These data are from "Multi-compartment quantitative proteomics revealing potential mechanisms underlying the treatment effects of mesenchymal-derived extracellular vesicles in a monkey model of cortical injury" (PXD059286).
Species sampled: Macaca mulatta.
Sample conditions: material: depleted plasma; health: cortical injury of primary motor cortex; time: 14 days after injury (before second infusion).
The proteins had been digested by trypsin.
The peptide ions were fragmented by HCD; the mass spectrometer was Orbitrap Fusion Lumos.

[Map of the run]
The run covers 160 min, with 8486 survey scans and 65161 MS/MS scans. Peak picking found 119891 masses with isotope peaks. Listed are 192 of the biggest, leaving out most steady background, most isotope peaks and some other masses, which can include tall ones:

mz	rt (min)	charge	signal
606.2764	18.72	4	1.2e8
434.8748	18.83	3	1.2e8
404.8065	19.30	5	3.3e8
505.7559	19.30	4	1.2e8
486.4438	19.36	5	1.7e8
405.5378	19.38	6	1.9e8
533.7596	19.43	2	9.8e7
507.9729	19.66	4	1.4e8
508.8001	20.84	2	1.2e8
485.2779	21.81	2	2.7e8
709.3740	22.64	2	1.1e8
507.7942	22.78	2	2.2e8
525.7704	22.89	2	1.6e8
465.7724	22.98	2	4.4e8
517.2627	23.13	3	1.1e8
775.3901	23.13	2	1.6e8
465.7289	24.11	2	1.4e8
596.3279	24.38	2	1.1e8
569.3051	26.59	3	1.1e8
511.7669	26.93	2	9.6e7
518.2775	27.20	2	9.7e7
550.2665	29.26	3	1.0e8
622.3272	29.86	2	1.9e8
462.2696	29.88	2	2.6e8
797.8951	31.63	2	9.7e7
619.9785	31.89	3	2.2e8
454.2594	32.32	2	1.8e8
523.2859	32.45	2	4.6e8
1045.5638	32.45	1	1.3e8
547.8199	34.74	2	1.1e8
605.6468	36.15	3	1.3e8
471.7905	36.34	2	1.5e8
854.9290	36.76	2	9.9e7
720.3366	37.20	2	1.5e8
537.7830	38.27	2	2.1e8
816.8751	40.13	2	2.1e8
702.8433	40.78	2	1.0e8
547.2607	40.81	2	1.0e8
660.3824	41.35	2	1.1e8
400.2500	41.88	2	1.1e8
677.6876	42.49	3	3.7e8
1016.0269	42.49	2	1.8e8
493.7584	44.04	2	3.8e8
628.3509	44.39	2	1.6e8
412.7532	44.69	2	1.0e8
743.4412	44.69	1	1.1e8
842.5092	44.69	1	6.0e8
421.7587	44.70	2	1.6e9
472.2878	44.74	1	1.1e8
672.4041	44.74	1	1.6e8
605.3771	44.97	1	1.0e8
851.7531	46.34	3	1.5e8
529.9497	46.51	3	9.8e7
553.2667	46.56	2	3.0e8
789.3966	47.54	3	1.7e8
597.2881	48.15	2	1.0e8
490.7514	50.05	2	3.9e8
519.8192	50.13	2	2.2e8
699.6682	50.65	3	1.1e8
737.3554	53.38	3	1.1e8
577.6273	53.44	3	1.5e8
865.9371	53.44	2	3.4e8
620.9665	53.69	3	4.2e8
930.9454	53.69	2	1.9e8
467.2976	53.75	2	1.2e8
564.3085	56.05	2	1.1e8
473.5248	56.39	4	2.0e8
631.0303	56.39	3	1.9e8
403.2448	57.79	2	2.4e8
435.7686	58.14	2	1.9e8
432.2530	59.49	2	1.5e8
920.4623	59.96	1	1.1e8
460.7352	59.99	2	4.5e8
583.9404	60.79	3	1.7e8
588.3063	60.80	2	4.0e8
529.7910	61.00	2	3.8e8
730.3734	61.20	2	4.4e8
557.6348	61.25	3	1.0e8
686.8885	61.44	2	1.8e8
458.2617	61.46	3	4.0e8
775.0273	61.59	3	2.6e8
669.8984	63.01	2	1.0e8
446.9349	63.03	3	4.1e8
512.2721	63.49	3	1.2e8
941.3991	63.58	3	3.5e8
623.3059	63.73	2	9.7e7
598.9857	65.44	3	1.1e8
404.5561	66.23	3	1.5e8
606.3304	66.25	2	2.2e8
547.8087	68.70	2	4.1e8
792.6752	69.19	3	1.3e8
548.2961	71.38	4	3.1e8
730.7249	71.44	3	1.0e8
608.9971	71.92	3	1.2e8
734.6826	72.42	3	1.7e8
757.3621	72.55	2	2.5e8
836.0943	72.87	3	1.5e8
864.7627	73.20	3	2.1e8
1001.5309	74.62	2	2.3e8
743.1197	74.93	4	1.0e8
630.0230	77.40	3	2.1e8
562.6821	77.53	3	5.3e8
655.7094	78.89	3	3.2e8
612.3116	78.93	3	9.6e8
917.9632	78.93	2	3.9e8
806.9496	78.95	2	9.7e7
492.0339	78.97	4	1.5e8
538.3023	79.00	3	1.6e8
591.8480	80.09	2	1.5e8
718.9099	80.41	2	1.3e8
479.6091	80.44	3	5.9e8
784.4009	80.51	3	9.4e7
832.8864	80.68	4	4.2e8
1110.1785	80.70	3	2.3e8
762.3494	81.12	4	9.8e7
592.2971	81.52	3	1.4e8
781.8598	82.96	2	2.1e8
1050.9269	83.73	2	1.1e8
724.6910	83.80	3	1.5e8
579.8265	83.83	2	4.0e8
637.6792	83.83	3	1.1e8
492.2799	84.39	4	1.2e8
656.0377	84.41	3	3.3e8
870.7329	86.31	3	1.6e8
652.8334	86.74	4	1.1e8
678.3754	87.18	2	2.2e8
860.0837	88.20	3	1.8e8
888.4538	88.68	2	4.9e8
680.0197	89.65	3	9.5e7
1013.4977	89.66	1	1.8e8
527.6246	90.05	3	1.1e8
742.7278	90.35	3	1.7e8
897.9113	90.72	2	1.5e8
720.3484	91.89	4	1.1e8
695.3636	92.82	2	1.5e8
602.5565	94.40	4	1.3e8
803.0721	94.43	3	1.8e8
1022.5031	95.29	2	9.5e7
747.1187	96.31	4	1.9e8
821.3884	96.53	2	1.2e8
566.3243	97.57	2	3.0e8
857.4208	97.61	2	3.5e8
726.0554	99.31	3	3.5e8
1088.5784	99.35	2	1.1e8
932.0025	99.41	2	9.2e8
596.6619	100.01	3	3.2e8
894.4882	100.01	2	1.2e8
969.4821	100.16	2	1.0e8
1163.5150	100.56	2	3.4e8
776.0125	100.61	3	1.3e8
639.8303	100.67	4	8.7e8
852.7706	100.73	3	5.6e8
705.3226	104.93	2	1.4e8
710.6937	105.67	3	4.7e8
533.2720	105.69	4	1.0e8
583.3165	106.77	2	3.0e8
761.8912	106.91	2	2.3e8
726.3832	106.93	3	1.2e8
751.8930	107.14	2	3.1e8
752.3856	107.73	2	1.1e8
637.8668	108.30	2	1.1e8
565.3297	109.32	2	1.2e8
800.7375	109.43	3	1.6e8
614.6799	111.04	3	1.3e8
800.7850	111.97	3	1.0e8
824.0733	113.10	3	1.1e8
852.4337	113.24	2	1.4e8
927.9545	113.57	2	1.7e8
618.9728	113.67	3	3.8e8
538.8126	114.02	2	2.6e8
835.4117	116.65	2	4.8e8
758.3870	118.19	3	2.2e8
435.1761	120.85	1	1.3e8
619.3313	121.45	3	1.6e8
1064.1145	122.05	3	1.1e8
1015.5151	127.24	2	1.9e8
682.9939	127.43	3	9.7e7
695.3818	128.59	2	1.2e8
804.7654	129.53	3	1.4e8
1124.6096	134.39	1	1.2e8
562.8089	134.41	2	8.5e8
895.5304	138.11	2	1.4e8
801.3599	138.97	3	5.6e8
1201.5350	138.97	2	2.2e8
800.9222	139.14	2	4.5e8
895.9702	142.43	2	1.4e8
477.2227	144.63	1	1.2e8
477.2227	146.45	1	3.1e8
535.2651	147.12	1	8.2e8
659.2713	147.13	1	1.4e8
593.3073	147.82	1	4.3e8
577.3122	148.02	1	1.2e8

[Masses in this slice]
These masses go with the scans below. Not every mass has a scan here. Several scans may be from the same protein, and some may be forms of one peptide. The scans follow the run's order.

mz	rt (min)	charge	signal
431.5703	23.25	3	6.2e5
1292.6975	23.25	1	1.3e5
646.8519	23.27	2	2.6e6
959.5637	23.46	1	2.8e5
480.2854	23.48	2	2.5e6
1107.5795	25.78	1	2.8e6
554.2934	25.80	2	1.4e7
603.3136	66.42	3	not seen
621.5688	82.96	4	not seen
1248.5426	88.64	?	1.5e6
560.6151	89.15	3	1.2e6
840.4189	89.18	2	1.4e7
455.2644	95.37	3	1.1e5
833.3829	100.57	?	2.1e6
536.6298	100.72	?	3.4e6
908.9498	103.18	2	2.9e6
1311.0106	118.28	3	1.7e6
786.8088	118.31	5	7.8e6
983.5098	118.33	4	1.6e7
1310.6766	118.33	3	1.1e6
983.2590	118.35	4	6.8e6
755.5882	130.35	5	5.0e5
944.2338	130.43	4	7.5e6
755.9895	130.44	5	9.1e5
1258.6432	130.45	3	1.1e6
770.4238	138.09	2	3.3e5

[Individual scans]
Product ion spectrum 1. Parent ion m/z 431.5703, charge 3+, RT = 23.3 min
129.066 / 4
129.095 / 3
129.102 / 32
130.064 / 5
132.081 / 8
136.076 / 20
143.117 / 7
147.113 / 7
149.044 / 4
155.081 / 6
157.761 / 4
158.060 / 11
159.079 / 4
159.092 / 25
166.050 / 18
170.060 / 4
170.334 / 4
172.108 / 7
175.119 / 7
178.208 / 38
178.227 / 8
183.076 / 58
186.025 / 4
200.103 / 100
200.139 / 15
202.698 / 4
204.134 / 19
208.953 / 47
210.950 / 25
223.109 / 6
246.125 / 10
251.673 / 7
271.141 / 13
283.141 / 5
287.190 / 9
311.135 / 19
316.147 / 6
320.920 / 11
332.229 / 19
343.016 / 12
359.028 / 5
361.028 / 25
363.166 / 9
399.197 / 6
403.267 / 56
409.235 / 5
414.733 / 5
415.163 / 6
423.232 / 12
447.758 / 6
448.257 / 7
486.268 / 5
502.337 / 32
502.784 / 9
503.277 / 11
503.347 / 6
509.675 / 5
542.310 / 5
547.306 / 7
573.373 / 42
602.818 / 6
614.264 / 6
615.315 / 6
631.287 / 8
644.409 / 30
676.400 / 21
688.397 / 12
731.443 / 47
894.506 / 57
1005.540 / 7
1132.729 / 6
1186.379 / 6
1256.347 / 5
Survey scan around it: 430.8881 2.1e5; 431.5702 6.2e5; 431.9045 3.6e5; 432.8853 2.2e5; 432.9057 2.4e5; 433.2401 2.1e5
Explained peaks: 147.113 y1 | 204.134 y2 | 332.229 y3 | 403.267 y4 | 502.337 y5 | 251.673 y5++ | 573.373 y6 | 287.190 y6++ | 644.409 y7 | 731.443 y8 | 894.506 y9 | 447.758 y9++ | 547.306 y11++ | 200.103 b2 | 271.141 b3 | 399.197 b4 | 129.102 y1-H2O | 1005.540 y10-NH3 | 502.784 y10-H2O++ | 503.277 y10-NH3++ | 602.818 y12-NH3++ | 183.076 b2-NH3 | 631.287 b6-H2O | 172.108 a2 | 200.139 int(AK) | 363.166 int(AQY) | 136.076 imm Y | 448.257 y9++ isotope
Leading candidate: AQAQYSAAVAKGK
Certainty: firm, 99%
Close rivals: -
Source protein: Inter-alpha-trypsin inhibitor heavy chain 4 (ITIH4, F7GAF7)

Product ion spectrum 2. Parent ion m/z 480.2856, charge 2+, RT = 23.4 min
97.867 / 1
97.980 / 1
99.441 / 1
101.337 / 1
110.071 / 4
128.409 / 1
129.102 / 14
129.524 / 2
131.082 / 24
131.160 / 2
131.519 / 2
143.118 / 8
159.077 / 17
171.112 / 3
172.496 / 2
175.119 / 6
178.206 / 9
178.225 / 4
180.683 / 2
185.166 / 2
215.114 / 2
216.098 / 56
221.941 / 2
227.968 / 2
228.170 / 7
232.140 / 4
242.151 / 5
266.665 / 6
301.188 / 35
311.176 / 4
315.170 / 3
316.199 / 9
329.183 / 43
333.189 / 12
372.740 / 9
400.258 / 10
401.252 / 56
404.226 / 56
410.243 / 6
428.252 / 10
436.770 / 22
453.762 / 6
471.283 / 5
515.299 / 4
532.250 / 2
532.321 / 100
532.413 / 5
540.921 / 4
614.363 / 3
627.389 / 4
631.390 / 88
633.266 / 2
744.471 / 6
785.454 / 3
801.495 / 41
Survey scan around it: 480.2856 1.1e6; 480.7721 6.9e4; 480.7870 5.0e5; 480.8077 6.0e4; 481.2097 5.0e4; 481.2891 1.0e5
Explained peaks: 175.119 y1 | 232.140 y2 | 333.189 y3 | 404.226 y4 | 532.321 y5 | 266.665 y5++ | 631.390 y6 | 316.199 y6++ | 744.471 y7 | 372.740 y7++ | 801.495 y8 | 401.252 y8++ | 436.770 y9++ | 159.077 b2 | 216.098 b3 | 329.183 b4 | 428.252 b5 | 627.389 b7 | 785.454 b9 | 215.114 y2-NH3 | 515.299 y5-NH3 | 614.363 y6-NH3 | 311.176 b4-H2O | 410.243 b5-H2O | 131.082 a2 | 301.188 a4 | 400.258 a5 | 471.283 precursor-H2O++ | 143.118 int(GL-CO) | 171.112 int(GL) | 228.170 int(VK) | 242.151 int(AGL)
Leading candidate: SAGLVKATGR
Certainty: firm, 99%
Close rivals: -
Source protein: Inter-alpha-trypsin inhibitor heavy chain 4 (ITIH4, F7GAF7)

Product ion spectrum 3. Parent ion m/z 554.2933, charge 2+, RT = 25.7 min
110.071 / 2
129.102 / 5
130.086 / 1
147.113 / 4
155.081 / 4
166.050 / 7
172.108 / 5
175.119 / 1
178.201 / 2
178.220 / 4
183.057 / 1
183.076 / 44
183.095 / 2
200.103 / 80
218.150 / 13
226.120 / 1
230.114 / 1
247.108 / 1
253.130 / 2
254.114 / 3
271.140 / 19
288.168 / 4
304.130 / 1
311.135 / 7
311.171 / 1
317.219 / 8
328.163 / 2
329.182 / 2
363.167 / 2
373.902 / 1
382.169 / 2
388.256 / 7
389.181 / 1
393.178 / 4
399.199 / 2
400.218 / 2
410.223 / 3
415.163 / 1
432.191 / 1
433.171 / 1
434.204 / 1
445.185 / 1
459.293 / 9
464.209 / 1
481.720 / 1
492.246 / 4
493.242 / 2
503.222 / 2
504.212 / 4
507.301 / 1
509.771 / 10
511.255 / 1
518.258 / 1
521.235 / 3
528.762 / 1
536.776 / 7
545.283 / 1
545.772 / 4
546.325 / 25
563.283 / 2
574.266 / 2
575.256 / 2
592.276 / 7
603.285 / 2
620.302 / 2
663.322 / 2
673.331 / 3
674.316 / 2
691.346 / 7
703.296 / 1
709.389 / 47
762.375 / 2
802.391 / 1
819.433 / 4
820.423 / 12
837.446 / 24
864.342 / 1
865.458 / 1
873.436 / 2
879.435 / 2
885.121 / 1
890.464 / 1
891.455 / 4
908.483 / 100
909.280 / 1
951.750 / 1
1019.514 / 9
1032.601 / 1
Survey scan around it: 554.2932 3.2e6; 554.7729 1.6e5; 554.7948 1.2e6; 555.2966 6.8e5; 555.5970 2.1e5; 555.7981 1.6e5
Against scan 1, this peptide measures about 185.12 Da lighter. The peaks in common include that scan's b2, b3, b4 and y1. Moved by the same mass: scan 1's y4 to 218.150 (y2 here), y5 to 317.219 (y3 here), y6 to 388.256 (y4 here), y7 to 459.293 (y5 here), y8 to 546.325 (y6 here).
Explained peaks: 147.113 y1 | 218.150 y2 | 317.219 y3 | 388.256 y4 | 459.293 y5 | 546.325 y6 | 709.389 y7 | 837.446 y8 | 908.483 y9 | 200.103 b2 | 271.140 b3 | 399.199 b4 | 129.102 y1-H2O | 130.086 y1-NH3 | 819.433 y8-H2O | 820.423 y8-NH3 | 410.223 y8-H2O++ | 891.455 y9-NH3 | 1019.514 y10-NH3 | 509.771 y10-H2O++ | 183.076 b2-NH3 | 253.130 b3-H2O | 254.114 b3-NH3 | 382.169 b4-NH3 | 172.108 a2 | 230.114 int(SAA) | 328.163 int(QAQ) | 329.182 int(SAAV) | 363.167 int(AQY) | 393.178 int(YSAA)
Leading candidate: AQAQYSAAVAK
Certainty: firm, 99%
Close rivals: -
Source protein: Inter-alpha-trypsin inhibitor heavy chain 4 (ITIH4, F7GAF7)

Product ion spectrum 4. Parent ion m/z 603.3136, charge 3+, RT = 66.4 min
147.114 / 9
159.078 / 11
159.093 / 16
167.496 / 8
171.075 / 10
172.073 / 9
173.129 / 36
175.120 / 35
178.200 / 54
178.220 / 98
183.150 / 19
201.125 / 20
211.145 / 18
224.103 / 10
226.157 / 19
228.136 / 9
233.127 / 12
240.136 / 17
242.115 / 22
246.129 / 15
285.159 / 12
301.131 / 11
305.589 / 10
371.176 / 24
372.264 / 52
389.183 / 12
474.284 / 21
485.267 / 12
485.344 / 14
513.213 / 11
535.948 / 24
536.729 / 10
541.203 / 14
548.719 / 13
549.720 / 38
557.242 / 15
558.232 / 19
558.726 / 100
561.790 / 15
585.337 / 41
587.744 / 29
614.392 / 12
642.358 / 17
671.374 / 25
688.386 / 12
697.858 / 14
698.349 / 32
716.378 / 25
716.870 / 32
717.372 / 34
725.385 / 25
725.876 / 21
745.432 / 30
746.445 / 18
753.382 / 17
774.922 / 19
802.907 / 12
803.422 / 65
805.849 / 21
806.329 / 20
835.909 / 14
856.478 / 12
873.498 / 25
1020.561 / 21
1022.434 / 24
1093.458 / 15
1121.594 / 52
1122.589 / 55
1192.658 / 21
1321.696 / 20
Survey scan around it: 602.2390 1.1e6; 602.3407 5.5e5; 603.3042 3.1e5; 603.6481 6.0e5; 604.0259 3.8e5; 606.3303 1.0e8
Explained peaks: 147.114 y1 | 372.264 y3 | 485.344 y4 | 614.392 y5 | 745.432 y6 | 873.498 y7 | 1020.561 y8 | 1121.594 y9 | 1192.658 y10 | 1321.696 y11 | 725.385 y12++ | 774.922 y13++ | 159.078 b2 | 856.478 y7-NH3 | 716.378 y12-H2O++ | 716.870 y12-NH3++ | 242.115 b3-H2O | 717.372 y12-NH3++ isotope | 1122.589 y9 isotope
Leading candidate: ASTVQEATFQMELPKK
Certainty: firm, 99%
Close rivals: -
Source protein: Inter-alpha-trypsin inhibitor heavy chain 4 (ITIH4, F7GAF7)

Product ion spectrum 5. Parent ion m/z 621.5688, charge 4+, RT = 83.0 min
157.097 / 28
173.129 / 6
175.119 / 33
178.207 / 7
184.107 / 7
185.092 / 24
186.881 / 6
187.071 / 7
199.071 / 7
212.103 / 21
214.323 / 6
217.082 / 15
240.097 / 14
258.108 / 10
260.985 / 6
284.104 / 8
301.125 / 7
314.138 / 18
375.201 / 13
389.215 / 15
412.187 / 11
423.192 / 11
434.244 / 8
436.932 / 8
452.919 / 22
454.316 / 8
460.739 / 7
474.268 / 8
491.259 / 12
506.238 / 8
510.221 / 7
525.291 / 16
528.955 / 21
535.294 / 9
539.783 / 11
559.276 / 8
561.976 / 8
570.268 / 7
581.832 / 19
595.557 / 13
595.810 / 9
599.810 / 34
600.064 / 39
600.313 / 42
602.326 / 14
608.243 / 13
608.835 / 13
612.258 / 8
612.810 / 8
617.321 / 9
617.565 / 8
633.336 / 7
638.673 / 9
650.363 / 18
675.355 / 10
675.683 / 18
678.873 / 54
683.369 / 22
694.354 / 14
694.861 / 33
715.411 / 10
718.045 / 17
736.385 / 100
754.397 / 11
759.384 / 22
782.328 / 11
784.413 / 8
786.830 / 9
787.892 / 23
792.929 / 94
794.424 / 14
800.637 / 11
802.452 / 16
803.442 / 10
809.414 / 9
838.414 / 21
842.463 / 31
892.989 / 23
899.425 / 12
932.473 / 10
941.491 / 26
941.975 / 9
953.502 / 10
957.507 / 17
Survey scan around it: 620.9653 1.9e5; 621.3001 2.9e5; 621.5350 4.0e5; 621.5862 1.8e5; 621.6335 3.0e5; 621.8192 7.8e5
Explained peaks: 175.119 y1 | 389.215 y3 | 525.291 y8++ | 581.832 y9++ | 650.363 y10++ | 678.873 y11++ | 452.919 y11+++ | 736.385 y12++ | 491.259 y12+++ | 792.929 y13++ | 528.955 y13+++ | 842.463 y14++ | 561.976 y14+++ | 892.989 y15++ | 957.507 y16++ | 638.673 y16+++ | 599.810 y20++++ | 185.092 b2 | 314.138 b3 | 784.413 y13-NH3++ | 782.328 b7-H2O | 157.097 a2 | 240.097 int(EQ-H2O) | 258.108 int(EQ) | 600.064 y20++++ isotope | 600.313 y20++++ 2nd isotope
Leading candidate: SPEQQETVLDGHLIIRYDVDR
Certainty: firm, 99%
Close rivals: -
Source protein: Inter-alpha-trypsin inhibitor heavy chain 4 (ITIH4, F7GAF7)

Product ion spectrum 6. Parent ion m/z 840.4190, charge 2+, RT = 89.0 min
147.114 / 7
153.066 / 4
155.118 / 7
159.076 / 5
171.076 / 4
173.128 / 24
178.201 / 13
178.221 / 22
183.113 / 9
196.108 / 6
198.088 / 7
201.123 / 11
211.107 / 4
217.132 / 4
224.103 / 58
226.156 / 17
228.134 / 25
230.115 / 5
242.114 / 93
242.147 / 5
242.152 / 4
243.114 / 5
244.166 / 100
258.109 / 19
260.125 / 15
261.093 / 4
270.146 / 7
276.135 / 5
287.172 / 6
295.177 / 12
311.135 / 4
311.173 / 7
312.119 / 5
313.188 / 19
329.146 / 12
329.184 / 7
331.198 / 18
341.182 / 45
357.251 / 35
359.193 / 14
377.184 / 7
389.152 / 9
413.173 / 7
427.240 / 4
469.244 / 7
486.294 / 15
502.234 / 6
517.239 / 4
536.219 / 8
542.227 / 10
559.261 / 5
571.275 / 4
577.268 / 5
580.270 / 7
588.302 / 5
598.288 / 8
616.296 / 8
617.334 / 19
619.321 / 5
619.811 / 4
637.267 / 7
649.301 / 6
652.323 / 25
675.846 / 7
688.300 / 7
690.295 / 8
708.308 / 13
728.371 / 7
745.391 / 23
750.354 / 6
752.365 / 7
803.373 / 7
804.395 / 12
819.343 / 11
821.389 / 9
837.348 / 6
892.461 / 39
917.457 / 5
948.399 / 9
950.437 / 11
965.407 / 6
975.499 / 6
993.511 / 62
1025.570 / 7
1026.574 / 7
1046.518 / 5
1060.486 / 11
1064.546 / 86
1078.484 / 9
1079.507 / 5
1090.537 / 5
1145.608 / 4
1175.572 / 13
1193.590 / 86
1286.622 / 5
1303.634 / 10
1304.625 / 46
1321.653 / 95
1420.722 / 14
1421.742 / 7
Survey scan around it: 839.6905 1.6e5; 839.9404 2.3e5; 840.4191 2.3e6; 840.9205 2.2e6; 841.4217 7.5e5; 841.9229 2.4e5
Against scan 4, the neutral mass is about 128.10 Da lighter. The peaks in common include that scan's b2 and y1. Moved by the same mass: scan 4's y3 to 244.166 (y2 here), y4 to 357.251 (y3 here), y5 to 486.294 (y4 here), y6 to 617.334 (y5 here), y7 to 745.391 (y6 here).
Explained peaks: 147.114 y1 | 244.166 y2 | 357.251 y3 | 486.294 y4 | 617.334 y5 | 745.391 y6 | 892.461 y7 | 993.511 y8 | 1064.546 y9 | 1193.590 y10 | 1321.653 y11 | 1420.722 y12 | 159.076 b2 | 260.125 b3 | 359.193 b4 | 616.296 b6 | 226.156 y2-H2O | 728.371 y6-NH3 | 975.499 y8-H2O | 1175.572 y10-H2O | 1303.634 y11-H2O | 1304.625 y11-NH3 | 652.323 y11-H2O++ | 242.114 b3-H2O | 341.182 b4-H2O | 469.244 b5-H2O | 598.288 b6-H2O | 331.198 a4 | 588.302 a6 | 173.128 int(TV-CO) | 183.113 int(TV-H2O) | 201.123 int(TV) | 228.134 int(VQ) | 230.115 int(QE-CO) | 258.109 int(QE) | 261.093 int(ME) | 276.135 int(FQ) | 311.135 int(QEA-H2O) | 311.173 int(TVQ-H2O) | 329.146 int(QEA) | 329.184 int(TVQ) | 377.184 int(TFQ) | 389.152 int(QME) | 502.234 int(QMEL) | 536.219 int(FQME)
Leading candidate: ASTVQEATFQMELPK
Certainty: firm, 99%
Close rivals: -
Source protein: Inter-alpha-trypsin inhibitor heavy chain 4 (ITIH4, F7GAF7)

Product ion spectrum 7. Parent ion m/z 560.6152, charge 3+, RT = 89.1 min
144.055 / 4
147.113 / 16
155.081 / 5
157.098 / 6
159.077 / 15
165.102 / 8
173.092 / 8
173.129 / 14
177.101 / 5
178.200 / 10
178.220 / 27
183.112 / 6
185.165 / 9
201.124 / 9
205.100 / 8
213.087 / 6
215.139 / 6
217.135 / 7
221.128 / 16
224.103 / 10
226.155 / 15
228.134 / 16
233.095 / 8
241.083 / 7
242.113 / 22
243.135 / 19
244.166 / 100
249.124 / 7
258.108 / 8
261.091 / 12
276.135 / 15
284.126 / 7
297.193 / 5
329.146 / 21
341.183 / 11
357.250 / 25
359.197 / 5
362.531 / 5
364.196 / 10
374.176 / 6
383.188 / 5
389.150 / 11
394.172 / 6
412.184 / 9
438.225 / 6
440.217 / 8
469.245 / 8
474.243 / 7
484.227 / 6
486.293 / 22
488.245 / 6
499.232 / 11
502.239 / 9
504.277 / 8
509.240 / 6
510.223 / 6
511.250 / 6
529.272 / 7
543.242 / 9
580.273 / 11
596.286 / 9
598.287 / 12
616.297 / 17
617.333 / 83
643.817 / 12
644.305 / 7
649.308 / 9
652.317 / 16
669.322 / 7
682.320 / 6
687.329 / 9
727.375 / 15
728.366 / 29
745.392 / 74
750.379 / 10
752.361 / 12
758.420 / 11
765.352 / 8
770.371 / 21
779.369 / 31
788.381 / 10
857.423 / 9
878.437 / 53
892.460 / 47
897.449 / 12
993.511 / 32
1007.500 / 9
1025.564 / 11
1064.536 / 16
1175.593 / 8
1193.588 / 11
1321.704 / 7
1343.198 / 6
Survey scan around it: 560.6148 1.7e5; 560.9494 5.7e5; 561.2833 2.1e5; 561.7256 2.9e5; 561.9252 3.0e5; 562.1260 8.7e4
The same neutral mass as scan 6, in a different charge state and at about the same time. Recurring here: that scan's y3, y4, y5, y6, y7, y8, y9 and y10.
Explained peaks: 147.113 y1 | 244.166 y2 | 357.250 y3 | 486.293 y4 | 617.333 y5 | 745.392 y6 | 892.460 y7 | 993.511 y8 | 1064.536 y9 | 1193.588 y10 | 474.243 y12+++ | 159.077 b2 | 359.197 b4 | 616.297 b6 | 687.329 b7 | 788.381 b8 | 226.155 y2-H2O | 727.375 y6-H2O | 728.366 y6-NH3 | 364.196 y6-H2O++ | 438.225 y7-NH3++ | 652.317 y11-H2O++ | 242.113 b3-H2O | 341.183 b4-H2O | 469.245 b5-H2O | 598.287 b6-H2O | 669.322 b7-H2O | 770.371 b8-H2O | 155.081 int(AT-H2O) | 173.092 int(AT) | 173.129 int(TV-CO) | 183.112 int(TV-H2O) | 201.124 int(TV) | 215.139 int(EL-CO) | 221.128 int(TF-CO) | 228.134 int(VQ) | 233.095 int(ME-CO) | 243.135 int(EL) | 249.124 int(TF) | 258.108 int(QE) | 261.091 int(ME) | 276.135 int(FQ) | 329.146 int(QEA) | 374.176 int(MEL) | 389.150 int(QME)
Leading candidate: ASTVQEATFQMELPK
Certainty: firm, 99%
Close rivals: -
Source protein: Inter-alpha-trypsin inhibitor heavy chain 4 (ITIH4, F7GAF7)

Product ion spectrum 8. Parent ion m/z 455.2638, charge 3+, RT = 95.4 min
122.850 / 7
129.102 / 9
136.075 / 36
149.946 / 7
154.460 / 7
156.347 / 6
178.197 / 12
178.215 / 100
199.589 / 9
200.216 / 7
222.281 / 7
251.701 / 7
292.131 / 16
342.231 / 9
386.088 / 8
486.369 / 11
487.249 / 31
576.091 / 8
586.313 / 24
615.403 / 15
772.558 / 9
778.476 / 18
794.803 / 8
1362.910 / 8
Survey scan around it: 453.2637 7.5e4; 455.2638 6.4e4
Explained peaks: 486.369 y4 | 615.403 y5 | 778.476 y6 | 487.249 b4 | 586.313 b5 | 129.102 y1-H2O | 136.075 imm Y
Leading candidate: RC(cam)LGVYELLLK
Certainty: good, 90%
Close rivals: -
Source protein: Inter-alpha-trypsin inhibitor heavy chain 4 (ITIH4, F7GAF7)

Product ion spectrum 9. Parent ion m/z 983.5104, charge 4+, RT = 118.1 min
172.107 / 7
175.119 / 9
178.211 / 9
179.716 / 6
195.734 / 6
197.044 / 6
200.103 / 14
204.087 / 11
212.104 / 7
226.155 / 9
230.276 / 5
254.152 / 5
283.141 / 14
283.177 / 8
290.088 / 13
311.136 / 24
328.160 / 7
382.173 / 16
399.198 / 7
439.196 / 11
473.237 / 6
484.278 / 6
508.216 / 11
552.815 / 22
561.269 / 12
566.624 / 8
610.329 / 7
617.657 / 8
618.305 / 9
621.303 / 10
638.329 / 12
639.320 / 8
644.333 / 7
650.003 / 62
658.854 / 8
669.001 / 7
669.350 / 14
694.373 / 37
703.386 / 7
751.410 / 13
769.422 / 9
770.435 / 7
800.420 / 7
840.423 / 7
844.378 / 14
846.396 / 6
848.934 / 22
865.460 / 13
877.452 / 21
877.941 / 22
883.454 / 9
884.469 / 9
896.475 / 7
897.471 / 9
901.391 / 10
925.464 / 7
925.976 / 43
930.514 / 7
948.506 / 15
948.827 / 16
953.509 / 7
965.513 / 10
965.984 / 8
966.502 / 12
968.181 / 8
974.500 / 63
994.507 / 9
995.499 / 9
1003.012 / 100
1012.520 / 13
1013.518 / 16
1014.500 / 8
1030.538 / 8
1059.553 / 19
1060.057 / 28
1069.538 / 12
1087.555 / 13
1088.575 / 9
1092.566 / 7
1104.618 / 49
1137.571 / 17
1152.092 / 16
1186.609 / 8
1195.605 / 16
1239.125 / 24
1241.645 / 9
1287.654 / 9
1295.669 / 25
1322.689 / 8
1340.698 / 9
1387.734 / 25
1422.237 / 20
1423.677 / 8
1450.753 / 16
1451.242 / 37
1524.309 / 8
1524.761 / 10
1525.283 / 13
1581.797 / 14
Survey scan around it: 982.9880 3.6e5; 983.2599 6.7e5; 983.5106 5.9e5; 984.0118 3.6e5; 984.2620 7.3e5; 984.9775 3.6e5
Explained peaks: 175.119 y1 | 484.278 y8++ | 1104.618 y9 | 552.815 y9++ | 610.329 y10++ | 658.854 y11++ | 1387.734 y12 | 694.373 y12++ | 800.420 y14++ | 848.934 y15++ | 877.452 y16++ | 925.976 y17++ | 617.657 y17+++ | 974.500 y18++ | 650.003 y18+++ | 1003.012 y19++ | 669.001 y19+++ | 1059.553 y20++ | 1152.092 y22++ | 1195.605 y23++ | 1239.125 y24++ | 1295.669 y25++ | 1422.237 y28++ | 948.506 y28+++ | 1450.753 y29++ | 200.103 b2 | 328.160 b4 | 399.198 b5 | 769.422 b9 | 883.454 b10 | 1030.538 b11 | 1087.555 b12 | 1241.645 b14 | 1340.698 b15 | 1581.797 y14-H2O | 840.423 y15-NH3++ | 965.984 y18-NH3++ | 994.507 y19-NH3++ | 1186.609 y23-H2O++ | 311.136 b4-NH3 | 382.173 b5-NH3 | 439.196 b6-NH3 | 638.329 b8-H2O | 639.320 b8-NH3 | 751.410 b9-H2O | 865.460 b10-H2O | 1012.520 b11-H2O | 1013.518 b11-NH3 | 1069.538 b12-H2O | 1322.689 b15-H2O | 172.107 a2 | 212.104 int(GPG) | 254.152 int(PGV) | 561.269 int(PPGPPN(deam)) | 1060.057 y20++ isotope
Leading candidate: QAGAAGSLLNFGPGVLSSGQLGPPGPPN(deam)APDHAALHPFRR picked at isotope +1
Certainty: good, 90%
Close rivals: -
Source protein: a variant or close relative of Inter-alpha-trypsin inhibitor heavy chain 4 (ITIH4, F7GAF7)

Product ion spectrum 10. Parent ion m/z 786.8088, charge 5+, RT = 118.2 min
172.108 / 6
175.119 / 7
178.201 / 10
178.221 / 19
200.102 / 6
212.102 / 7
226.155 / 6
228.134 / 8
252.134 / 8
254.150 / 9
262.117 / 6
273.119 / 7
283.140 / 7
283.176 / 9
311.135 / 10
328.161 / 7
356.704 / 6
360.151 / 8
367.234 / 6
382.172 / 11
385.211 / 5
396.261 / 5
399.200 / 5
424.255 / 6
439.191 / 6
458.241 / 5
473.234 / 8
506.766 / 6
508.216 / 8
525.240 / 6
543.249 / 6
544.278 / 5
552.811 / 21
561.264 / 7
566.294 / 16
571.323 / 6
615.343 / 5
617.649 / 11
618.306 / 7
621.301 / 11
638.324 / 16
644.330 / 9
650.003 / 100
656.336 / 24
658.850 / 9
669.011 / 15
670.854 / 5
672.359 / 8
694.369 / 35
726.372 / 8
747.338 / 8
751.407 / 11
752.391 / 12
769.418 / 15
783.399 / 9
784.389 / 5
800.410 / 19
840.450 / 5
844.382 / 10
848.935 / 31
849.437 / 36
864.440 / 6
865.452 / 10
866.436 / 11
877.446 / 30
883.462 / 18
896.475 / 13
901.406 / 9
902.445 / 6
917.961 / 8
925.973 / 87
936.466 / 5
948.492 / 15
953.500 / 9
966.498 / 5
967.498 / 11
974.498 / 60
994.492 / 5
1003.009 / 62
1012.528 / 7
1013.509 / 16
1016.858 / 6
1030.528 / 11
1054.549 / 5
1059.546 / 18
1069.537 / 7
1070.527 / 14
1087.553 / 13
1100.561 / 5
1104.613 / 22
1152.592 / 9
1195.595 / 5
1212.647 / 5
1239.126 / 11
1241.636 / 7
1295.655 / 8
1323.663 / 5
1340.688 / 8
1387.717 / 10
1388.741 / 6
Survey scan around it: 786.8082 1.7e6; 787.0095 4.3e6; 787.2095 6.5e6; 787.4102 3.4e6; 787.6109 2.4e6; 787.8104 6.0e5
Explained peaks: 175.119 y1 | 356.704 y5++ | 1104.613 y9 | 552.811 y9++ | 658.850 y11++ | 1387.717 y12 | 694.369 y12++ | 800.410 y14++ | 848.935 y15++ | 566.294 y15+++ | 877.446 y16++ | 925.973 y17++ | 617.649 y17+++ | 974.498 y18++ | 650.003 y18+++ | 1003.009 y19++ | 669.011 y19+++ | 1059.546 y20++ | 1195.595 y23++ | 1239.126 y24++ | 1295.655 y25++ | 948.492 y28+++ | 967.498 y29+++ | 1054.549 y31+++ | 200.102 b2 | 328.161 b4 | 399.200 b5 | 543.249 b7 | 656.336 b8 | 769.418 b9 | 883.462 b10 | 1030.528 b11 | 1087.553 b12 | 1241.636 b14 | 1340.688 b15 | 994.492 y19-NH3++ | 311.135 b4-NH3 | 382.172 b5-NH3 | 439.191 b6-NH3 | 525.240 b7-H2O | 638.324 b8-H2O | 751.407 b9-H2O | 752.391 b9-NH3 | 865.452 b10-H2O | 866.436 b10-NH3 | 1012.528 b11-H2O | 1013.509 b11-NH3 | 1069.537 b12-H2O | 1070.527 b12-NH3 | 1323.663 b15-NH3 | 172.108 a2 | 783.399 precursor-NH3^5 | 212.102 int(GPG) | 228.134 int(LN) | 252.134 int(GPP) | 254.150 int(PGV) | 262.117 int(NF) | 273.119 int(SGQ) | 360.151 int(SSGQ) | 367.234 int(PGVL) | 561.264 int(PPGPPN(deam)) | 849.437 y15++ isotope
Leading candidate: QAGAAGSLLNFGPGVLSSGQLGPPGPPN(deam)APDHAALHPFRR
Certainty: firm, 98%
Close rivals: -
Source protein: a variant or close relative of Inter-alpha-trypsin inhibitor heavy chain 4 (ITIH4, F7GAF7)

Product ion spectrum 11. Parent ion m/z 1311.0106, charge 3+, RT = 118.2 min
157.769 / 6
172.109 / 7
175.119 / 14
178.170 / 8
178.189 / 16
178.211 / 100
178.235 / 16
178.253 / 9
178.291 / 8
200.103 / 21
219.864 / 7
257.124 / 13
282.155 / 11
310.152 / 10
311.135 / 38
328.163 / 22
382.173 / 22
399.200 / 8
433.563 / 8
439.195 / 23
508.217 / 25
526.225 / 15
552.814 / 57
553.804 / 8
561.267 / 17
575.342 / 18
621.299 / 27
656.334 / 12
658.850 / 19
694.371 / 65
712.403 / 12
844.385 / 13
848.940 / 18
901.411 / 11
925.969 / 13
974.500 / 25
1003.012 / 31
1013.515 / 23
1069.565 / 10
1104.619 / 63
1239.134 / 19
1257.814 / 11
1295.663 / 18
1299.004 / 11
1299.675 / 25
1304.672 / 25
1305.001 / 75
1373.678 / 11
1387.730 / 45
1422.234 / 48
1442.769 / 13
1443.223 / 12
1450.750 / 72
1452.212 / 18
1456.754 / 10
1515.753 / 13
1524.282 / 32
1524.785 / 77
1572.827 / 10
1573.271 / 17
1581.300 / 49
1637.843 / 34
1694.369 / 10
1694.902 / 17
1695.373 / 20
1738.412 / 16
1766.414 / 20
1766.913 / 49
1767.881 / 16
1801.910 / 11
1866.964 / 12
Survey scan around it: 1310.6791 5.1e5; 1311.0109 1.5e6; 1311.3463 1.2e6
Explained peaks: 175.119 y1 | 575.342 y4 | 712.403 y5 | 1104.619 y9 | 552.814 y9++ | 658.850 y11++ | 1387.730 y12 | 694.371 y12++ | 848.940 y15++ | 925.969 y17++ | 974.500 y18++ | 1003.012 y19++ | 1239.134 y24++ | 1295.663 y25++ | 1422.234 y28++ | 1450.750 y29++ | 1524.282 y30++ | 1581.300 y31++ | 1637.843 y32++ | 1694.369 y33++ | 1766.414 y35++ | 1801.910 y36++ | 200.103 b2 | 257.124 b3 | 328.163 b4 | 399.200 b5 | 656.334 b8 | 1299.675 y11-NH3 | 1515.753 y30-NH3++ | 310.152 b4-H2O | 311.135 b4-NH3 | 382.173 b5-NH3 | 439.195 b6-NH3 | 526.225 b7-NH3 | 1013.515 b11-NH3 | 172.109 a2 | 1304.672 precursor-H2O+++ | 1305.001 precursor-NH3+++ | 561.267 int(PPGPPN(deam)) | 1524.785 y30++ isotope | 1766.913 y35++ isotope
Leading candidate: QAGAAGSLLNFGPGVLSSGQLGPPGPPN(deam)APDHAALHPFRR picked at isotope +1
Certainty: good, 90%
Close rivals: -
Source protein: a variant or close relative of Inter-alpha-trypsin inhibitor heavy chain 4 (ITIH4, F7GAF7)

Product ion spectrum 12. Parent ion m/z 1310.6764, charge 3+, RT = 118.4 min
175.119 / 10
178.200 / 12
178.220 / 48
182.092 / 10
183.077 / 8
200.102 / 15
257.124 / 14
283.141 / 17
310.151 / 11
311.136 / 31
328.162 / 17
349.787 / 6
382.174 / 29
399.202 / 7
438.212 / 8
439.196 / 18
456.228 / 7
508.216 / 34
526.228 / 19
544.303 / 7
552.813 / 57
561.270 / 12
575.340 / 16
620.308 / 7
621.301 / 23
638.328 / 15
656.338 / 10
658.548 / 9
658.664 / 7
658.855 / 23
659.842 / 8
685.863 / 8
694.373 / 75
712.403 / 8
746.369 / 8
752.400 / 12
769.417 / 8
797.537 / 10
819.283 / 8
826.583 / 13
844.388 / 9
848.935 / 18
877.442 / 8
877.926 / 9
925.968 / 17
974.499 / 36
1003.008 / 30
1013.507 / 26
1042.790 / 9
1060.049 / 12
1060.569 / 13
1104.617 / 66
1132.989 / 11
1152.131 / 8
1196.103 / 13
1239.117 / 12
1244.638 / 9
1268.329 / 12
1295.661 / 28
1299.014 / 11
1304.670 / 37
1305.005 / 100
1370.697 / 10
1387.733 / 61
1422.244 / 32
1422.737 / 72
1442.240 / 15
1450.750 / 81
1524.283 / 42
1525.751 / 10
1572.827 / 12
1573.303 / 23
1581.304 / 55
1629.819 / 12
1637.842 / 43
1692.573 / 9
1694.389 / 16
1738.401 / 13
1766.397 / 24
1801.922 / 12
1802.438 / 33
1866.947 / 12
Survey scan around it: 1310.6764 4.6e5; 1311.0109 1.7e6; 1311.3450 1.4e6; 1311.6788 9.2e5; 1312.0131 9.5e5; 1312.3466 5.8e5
The same neutral mass as scan 10, at another charge and at about the same time. Shared peaks include scan 10's y12++, y15++, y16++, y17++, y18++, y19++, y24++ and y25++.
Explained peaks: 175.119 y1 | 575.340 y4 | 712.403 y5 | 1104.617 y9 | 552.813 y9++ | 658.855 y11++ | 1387.733 y12 | 694.373 y12++ | 848.935 y15++ | 877.442 y16++ | 925.968 y17++ | 974.499 y18++ | 1003.008 y19++ | 1239.117 y24++ | 1295.661 y25++ | 1422.244 y28++ | 1450.750 y29++ | 1524.283 y30++ | 1581.304 y31++ | 1637.842 y32++ | 1694.389 y33++ | 1766.397 y35++ | 1801.922 y36++ | 200.102 b2 | 257.124 b3 | 328.162 b4 | 399.202 b5 | 656.338 b8 | 769.417 b9 | 544.303 y9-NH3++ | 1370.697 y12-NH3 | 685.863 y12-NH3++ | 1442.240 y29-NH3++ | 182.092 b2-H2O | 183.077 b2-NH3 | 310.151 b4-H2O | 311.136 b4-NH3 | 382.174 b5-NH3 | 438.212 b6-H2O | 439.196 b6-NH3 | 526.228 b7-NH3 | 638.328 b8-H2O | 752.400 b9-NH3 | 1013.507 b11-NH3 | 1304.670 precursor-H2O+++ | 1305.005 precursor-NH3+++ | 561.270 int(PPGPPN(deam)) | 1422.737 y28++ isotope | 1802.438 y36++ isotope
Leading candidate: QAGAAGSLLNFGPGVLSSGQLGPPGPPN(deam)APDHAALHPFRR
Certainty: firm, 99%
Close rivals: -
Source protein: a variant or close relative of Inter-alpha-trypsin inhibitor heavy chain 4 (ITIH4, F7GAF7)

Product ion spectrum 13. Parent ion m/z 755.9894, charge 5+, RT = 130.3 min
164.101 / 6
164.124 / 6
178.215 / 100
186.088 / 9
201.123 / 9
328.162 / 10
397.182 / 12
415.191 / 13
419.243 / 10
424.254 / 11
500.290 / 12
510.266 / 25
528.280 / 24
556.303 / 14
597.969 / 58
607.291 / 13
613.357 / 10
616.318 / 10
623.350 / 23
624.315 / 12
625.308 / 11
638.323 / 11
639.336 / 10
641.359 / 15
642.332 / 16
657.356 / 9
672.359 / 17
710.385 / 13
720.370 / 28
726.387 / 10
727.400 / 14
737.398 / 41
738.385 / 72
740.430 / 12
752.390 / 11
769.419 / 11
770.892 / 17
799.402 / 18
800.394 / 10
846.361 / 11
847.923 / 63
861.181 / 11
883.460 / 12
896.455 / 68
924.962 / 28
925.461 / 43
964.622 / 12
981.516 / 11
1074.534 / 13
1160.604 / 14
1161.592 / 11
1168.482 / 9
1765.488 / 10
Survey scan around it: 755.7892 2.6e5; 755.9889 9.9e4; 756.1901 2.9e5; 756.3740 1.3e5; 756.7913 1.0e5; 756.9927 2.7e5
Explained peaks: 419.243 y3 | 556.303 y4 | 740.430 y6 | 1160.604 y10 | 616.318 y11++ | 770.892 y14++ | 799.402 y15++ | 847.923 y16++ | 896.455 y17++ | 597.969 y17+++ | 924.962 y18++ | 981.516 y19++ | 328.162 b4 | 769.419 b9 | 883.460 b10 | 638.323 b8-H2O | 752.390 b9-NH3 | 925.461 y18++ isotope
Leading candidate: QAGAAGSLLNFGPGVLSSGQLGPPGPPN(deam)APDHAALHPFR picked at isotope +2
Certainty: good, 90%
Close rivals: -
Source protein: a variant or close relative of Inter-alpha-trypsin inhibitor heavy chain 4 (ITIH4, F7GAF7)

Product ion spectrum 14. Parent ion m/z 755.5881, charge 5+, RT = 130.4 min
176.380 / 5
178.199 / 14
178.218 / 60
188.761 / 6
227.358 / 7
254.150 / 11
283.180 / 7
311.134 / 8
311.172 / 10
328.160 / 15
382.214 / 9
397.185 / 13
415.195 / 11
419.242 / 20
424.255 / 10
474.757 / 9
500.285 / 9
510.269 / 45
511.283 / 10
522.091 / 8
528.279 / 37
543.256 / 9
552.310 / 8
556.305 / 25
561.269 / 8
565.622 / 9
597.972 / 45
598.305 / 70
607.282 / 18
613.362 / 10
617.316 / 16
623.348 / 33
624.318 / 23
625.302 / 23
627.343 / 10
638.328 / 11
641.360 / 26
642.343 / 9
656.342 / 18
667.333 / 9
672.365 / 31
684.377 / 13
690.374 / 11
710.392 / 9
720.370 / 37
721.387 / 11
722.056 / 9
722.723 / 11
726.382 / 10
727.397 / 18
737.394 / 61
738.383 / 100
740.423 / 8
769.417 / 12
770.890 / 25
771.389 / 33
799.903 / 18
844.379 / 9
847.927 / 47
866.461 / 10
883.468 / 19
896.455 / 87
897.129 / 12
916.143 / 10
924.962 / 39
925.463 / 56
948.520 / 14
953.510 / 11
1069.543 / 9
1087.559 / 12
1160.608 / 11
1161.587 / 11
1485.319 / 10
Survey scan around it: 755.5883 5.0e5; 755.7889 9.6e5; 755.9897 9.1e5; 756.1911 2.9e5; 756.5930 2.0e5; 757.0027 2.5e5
Against scan 12, this peptide measures about 156.10 Da lighter. The peaks in common include scan 12's b4, b8 and b9. Moved by the same mass, divided by the ion's charge: scan 12's y4 to 419.242 (y3 here), y5 to 556.305 (y4 here), y9 to 948.520 (y8 here), y15++ to 770.890 (y14++ here), y17++ to 847.927 (y16++ here).
Explained peaks: 419.242 y3 | 556.305 y4 | 740.423 y6 | 948.520 y8 | 1160.608 y10 | 770.890 y14++ | 847.927 y16++ | 565.622 y16+++ | 896.455 y17++ | 597.972 y17+++ | 924.962 y18++ | 328.160 b4 | 543.256 b7 | 656.342 b8 | 769.417 b9 | 883.468 b10 | 1087.559 b12 | 311.134 b4-NH3 | 638.328 b8-H2O | 1069.543 b12-H2O | 254.150 int(PGV) | 311.172 int(GPGV) | 561.269 int(PPGPPN(deam)) | 598.305 y17+++ isotope | 771.389 y14++ isotope | 925.463 y18++ isotope
Leading candidate: QAGAAGSLLNFGPGVLSSGQLGPPGPPN(deam)APDHAALHPFR
Certainty: fair, 75%
Close rivals: -
Source protein: a variant or close relative of Inter-alpha-trypsin inhibitor heavy chain 4 (ITIH4, F7GAF7), if the peptide is right

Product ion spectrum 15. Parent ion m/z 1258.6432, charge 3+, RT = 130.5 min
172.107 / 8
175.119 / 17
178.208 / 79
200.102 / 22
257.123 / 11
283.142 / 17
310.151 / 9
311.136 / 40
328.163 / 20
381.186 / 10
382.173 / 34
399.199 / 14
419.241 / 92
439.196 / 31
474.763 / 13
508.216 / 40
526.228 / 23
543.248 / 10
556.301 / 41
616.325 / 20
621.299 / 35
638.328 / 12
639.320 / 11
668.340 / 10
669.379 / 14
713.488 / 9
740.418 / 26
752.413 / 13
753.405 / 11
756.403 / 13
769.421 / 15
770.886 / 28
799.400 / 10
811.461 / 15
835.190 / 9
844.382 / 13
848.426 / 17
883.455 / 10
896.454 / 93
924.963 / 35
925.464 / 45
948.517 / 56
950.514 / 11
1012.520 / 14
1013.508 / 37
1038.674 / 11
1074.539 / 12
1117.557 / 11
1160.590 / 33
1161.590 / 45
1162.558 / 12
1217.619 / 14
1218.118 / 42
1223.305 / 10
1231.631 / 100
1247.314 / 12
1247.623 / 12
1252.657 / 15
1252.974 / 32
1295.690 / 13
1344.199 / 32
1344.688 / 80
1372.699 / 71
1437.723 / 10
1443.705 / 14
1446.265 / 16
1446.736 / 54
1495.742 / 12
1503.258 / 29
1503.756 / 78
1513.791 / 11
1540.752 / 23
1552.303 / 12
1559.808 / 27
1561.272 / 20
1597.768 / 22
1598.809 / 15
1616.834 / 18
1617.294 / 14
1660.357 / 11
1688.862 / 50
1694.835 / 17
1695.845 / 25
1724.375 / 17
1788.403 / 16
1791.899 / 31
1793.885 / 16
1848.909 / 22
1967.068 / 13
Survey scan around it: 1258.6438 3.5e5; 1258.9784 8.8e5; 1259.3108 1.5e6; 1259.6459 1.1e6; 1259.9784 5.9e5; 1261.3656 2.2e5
Compared with scan 12, this peptide measures about 156.10 Da lighter. Shared peaks include that scan's b2, b3, b4, b5, b9 and y1. Moved by the same mass, divided by the ion's charge: scan 12's y4 to 419.241 (y3 here), y5 to 556.301 (y4 here), y9 to 948.517 (y8 here), y9++ to 474.763 (y8++ here), y12 to 1231.631 (y11 here).
Explained peaks: 175.119 y1 | 419.241 y3 | 556.301 y4 | 669.379 y5 | 740.418 y6 | 811.461 y7 | 948.517 y8 | 474.763 y8++ | 1160.590 y10 | 1231.631 y11 | 616.325 y11++ | 1443.705 y13 | 1540.752 y14 | 770.886 y14++ | 1597.768 y15 | 799.400 y15++ | 1694.835 y16 | 1791.899 y17 | 896.454 y17++ | 1848.909 y18 | 924.963 y18++ | 1117.557 y22++ | 1217.619 y24++ | 1344.199 y27++ | 1372.699 y28++ | 1503.258 y30++ | 1559.808 y31++ | 200.102 b2 | 257.123 b3 | 328.163 b4 | 399.199 b5 | 543.248 b7 | 769.421 b9 | 883.455 b10 | 1437.723 y29-NH3++ | 310.151 b4-H2O | 311.136 b4-NH3 | 381.186 b5-H2O | 382.173 b5-NH3 | 439.196 b6-NH3 | 526.228 b7-NH3 | 638.328 b8-H2O | 639.320 b8-NH3 | 1012.520 b11-H2O | 1013.508 b11-NH3 | 172.107 a2 | 1252.657 precursor-H2O+++ | 1252.974 precursor-NH3+++ | 925.464 y18++ isotope | 1161.590 y10 isotope | 1503.756 y30++ isotope | 1695.845 y16 isotope
Leading candidate: QAGAAGSLLNFGPGVLSSGQLGPPGPPN(deam)APDHAALHPFR
Certainty: firm, 98%
Close rivals: -
Source protein: a variant or close relative of Inter-alpha-trypsin inhibitor heavy chain 4 (ITIH4, F7GAF7)

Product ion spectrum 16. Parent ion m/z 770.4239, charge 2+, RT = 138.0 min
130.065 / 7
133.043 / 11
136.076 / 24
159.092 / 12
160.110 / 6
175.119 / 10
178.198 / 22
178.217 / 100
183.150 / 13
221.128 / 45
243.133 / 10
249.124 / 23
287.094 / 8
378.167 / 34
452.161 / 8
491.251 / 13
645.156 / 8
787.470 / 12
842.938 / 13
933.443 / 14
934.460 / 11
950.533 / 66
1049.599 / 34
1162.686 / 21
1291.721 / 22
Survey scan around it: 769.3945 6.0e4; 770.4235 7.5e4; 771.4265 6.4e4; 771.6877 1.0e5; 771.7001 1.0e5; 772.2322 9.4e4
Explained peaks: 175.119 y1 | 787.470 y6 | 950.533 y7 | 1049.599 y8 | 1162.686 y9 | 1291.721 y10 | 249.124 b2 | 378.167 b3 | 491.251 b4 | 221.128 a2 | 243.133 int(EL) | 136.076 imm Y
Leading candidate: TFELVYEELLKR
Certainty: firm, 99%
Close rivals: -
Source protein: Inter-alpha-trypsin inhibitor heavy chain 4 (ITIH4, F7GAF7)

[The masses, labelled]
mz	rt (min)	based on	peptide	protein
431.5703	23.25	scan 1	AQAQYSAAVAKGK	ITIH4
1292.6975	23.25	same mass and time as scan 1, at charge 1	AQAQYSAAVAKGK	ITIH4
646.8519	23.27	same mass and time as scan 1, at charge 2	AQAQYSAAVAKGK	ITIH4
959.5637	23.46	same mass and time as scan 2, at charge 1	SAGLVKATGR	ITIH4
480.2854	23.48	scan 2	SAGLVKATGR	ITIH4
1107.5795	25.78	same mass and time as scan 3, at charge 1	AQAQYSAAVAK	ITIH4
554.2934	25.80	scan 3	AQAQYSAAVAK	ITIH4
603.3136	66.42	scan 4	ASTVQEATFQMELPKK	ITIH4
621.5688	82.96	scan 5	SPEQQETVLDGHLIIRYDVDR	ITIH4
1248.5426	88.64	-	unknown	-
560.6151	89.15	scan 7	ASTVQEATFQMELPK	ITIH4
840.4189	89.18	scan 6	ASTVQEATFQMELPK	ITIH4
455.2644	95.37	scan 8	RC(cam)LGVYELLLK	ITIH4
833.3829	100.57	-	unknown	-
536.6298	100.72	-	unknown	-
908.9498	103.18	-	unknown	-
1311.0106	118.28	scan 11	QAGAAGSLLNFGPGVLSSGQLGPPGPPN(deam)APDHAALHPFRR picked at isotope +1	a variant or close relative of ITIH4
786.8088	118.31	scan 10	QAGAAGSLLNFGPGVLSSGQLGPPGPPN(deam)APDHAALHPFRR	a variant or close relative of ITIH4
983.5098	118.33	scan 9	QAGAAGSLLNFGPGVLSSGQLGPPGPPN(deam)APDHAALHPFRR picked at isotope +1	a variant or close relative of ITIH4
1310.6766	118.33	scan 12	QAGAAGSLLNFGPGVLSSGQLGPPGPPN(deam)APDHAALHPFRR	a variant or close relative of ITIH4
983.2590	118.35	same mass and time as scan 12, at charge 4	QAGAAGSLLNFGPGVLSSGQLGPPGPPN(deam)APDHAALHPFRR	a variant or close relative of ITIH4
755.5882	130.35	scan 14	QAGAAGSLLNFGPGVLSSGQLGPPGPPN(deam)APDHAALHPFR (uncertain)	a variant or close relative of ITIH4, if the peptide is right
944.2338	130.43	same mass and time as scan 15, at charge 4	QAGAAGSLLNFGPGVLSSGQLGPPGPPN(deam)APDHAALHPFR	a variant or close relative of ITIH4
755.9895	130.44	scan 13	QAGAAGSLLNFGPGVLSSGQLGPPGPPN(deam)APDHAALHPFR picked at isotope +2	a variant or close relative of ITIH4
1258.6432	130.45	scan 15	QAGAAGSLLNFGPGVLSSGQLGPPGPPN(deam)APDHAALHPFR	a variant or close relative of ITIH4
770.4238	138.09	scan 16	TFELVYEELLKR	ITIH4

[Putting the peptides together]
- Scans 1, 2, 3, 4, 5, 6, 7, 8, 9, 10, 11, 12, 13, 15 and 16: 10 peptides of Inter-alpha-trypsin inhibitor heavy chain 4 (ITIH4, F7GAF7) or of its close relatives. Scan 14 may belong here too.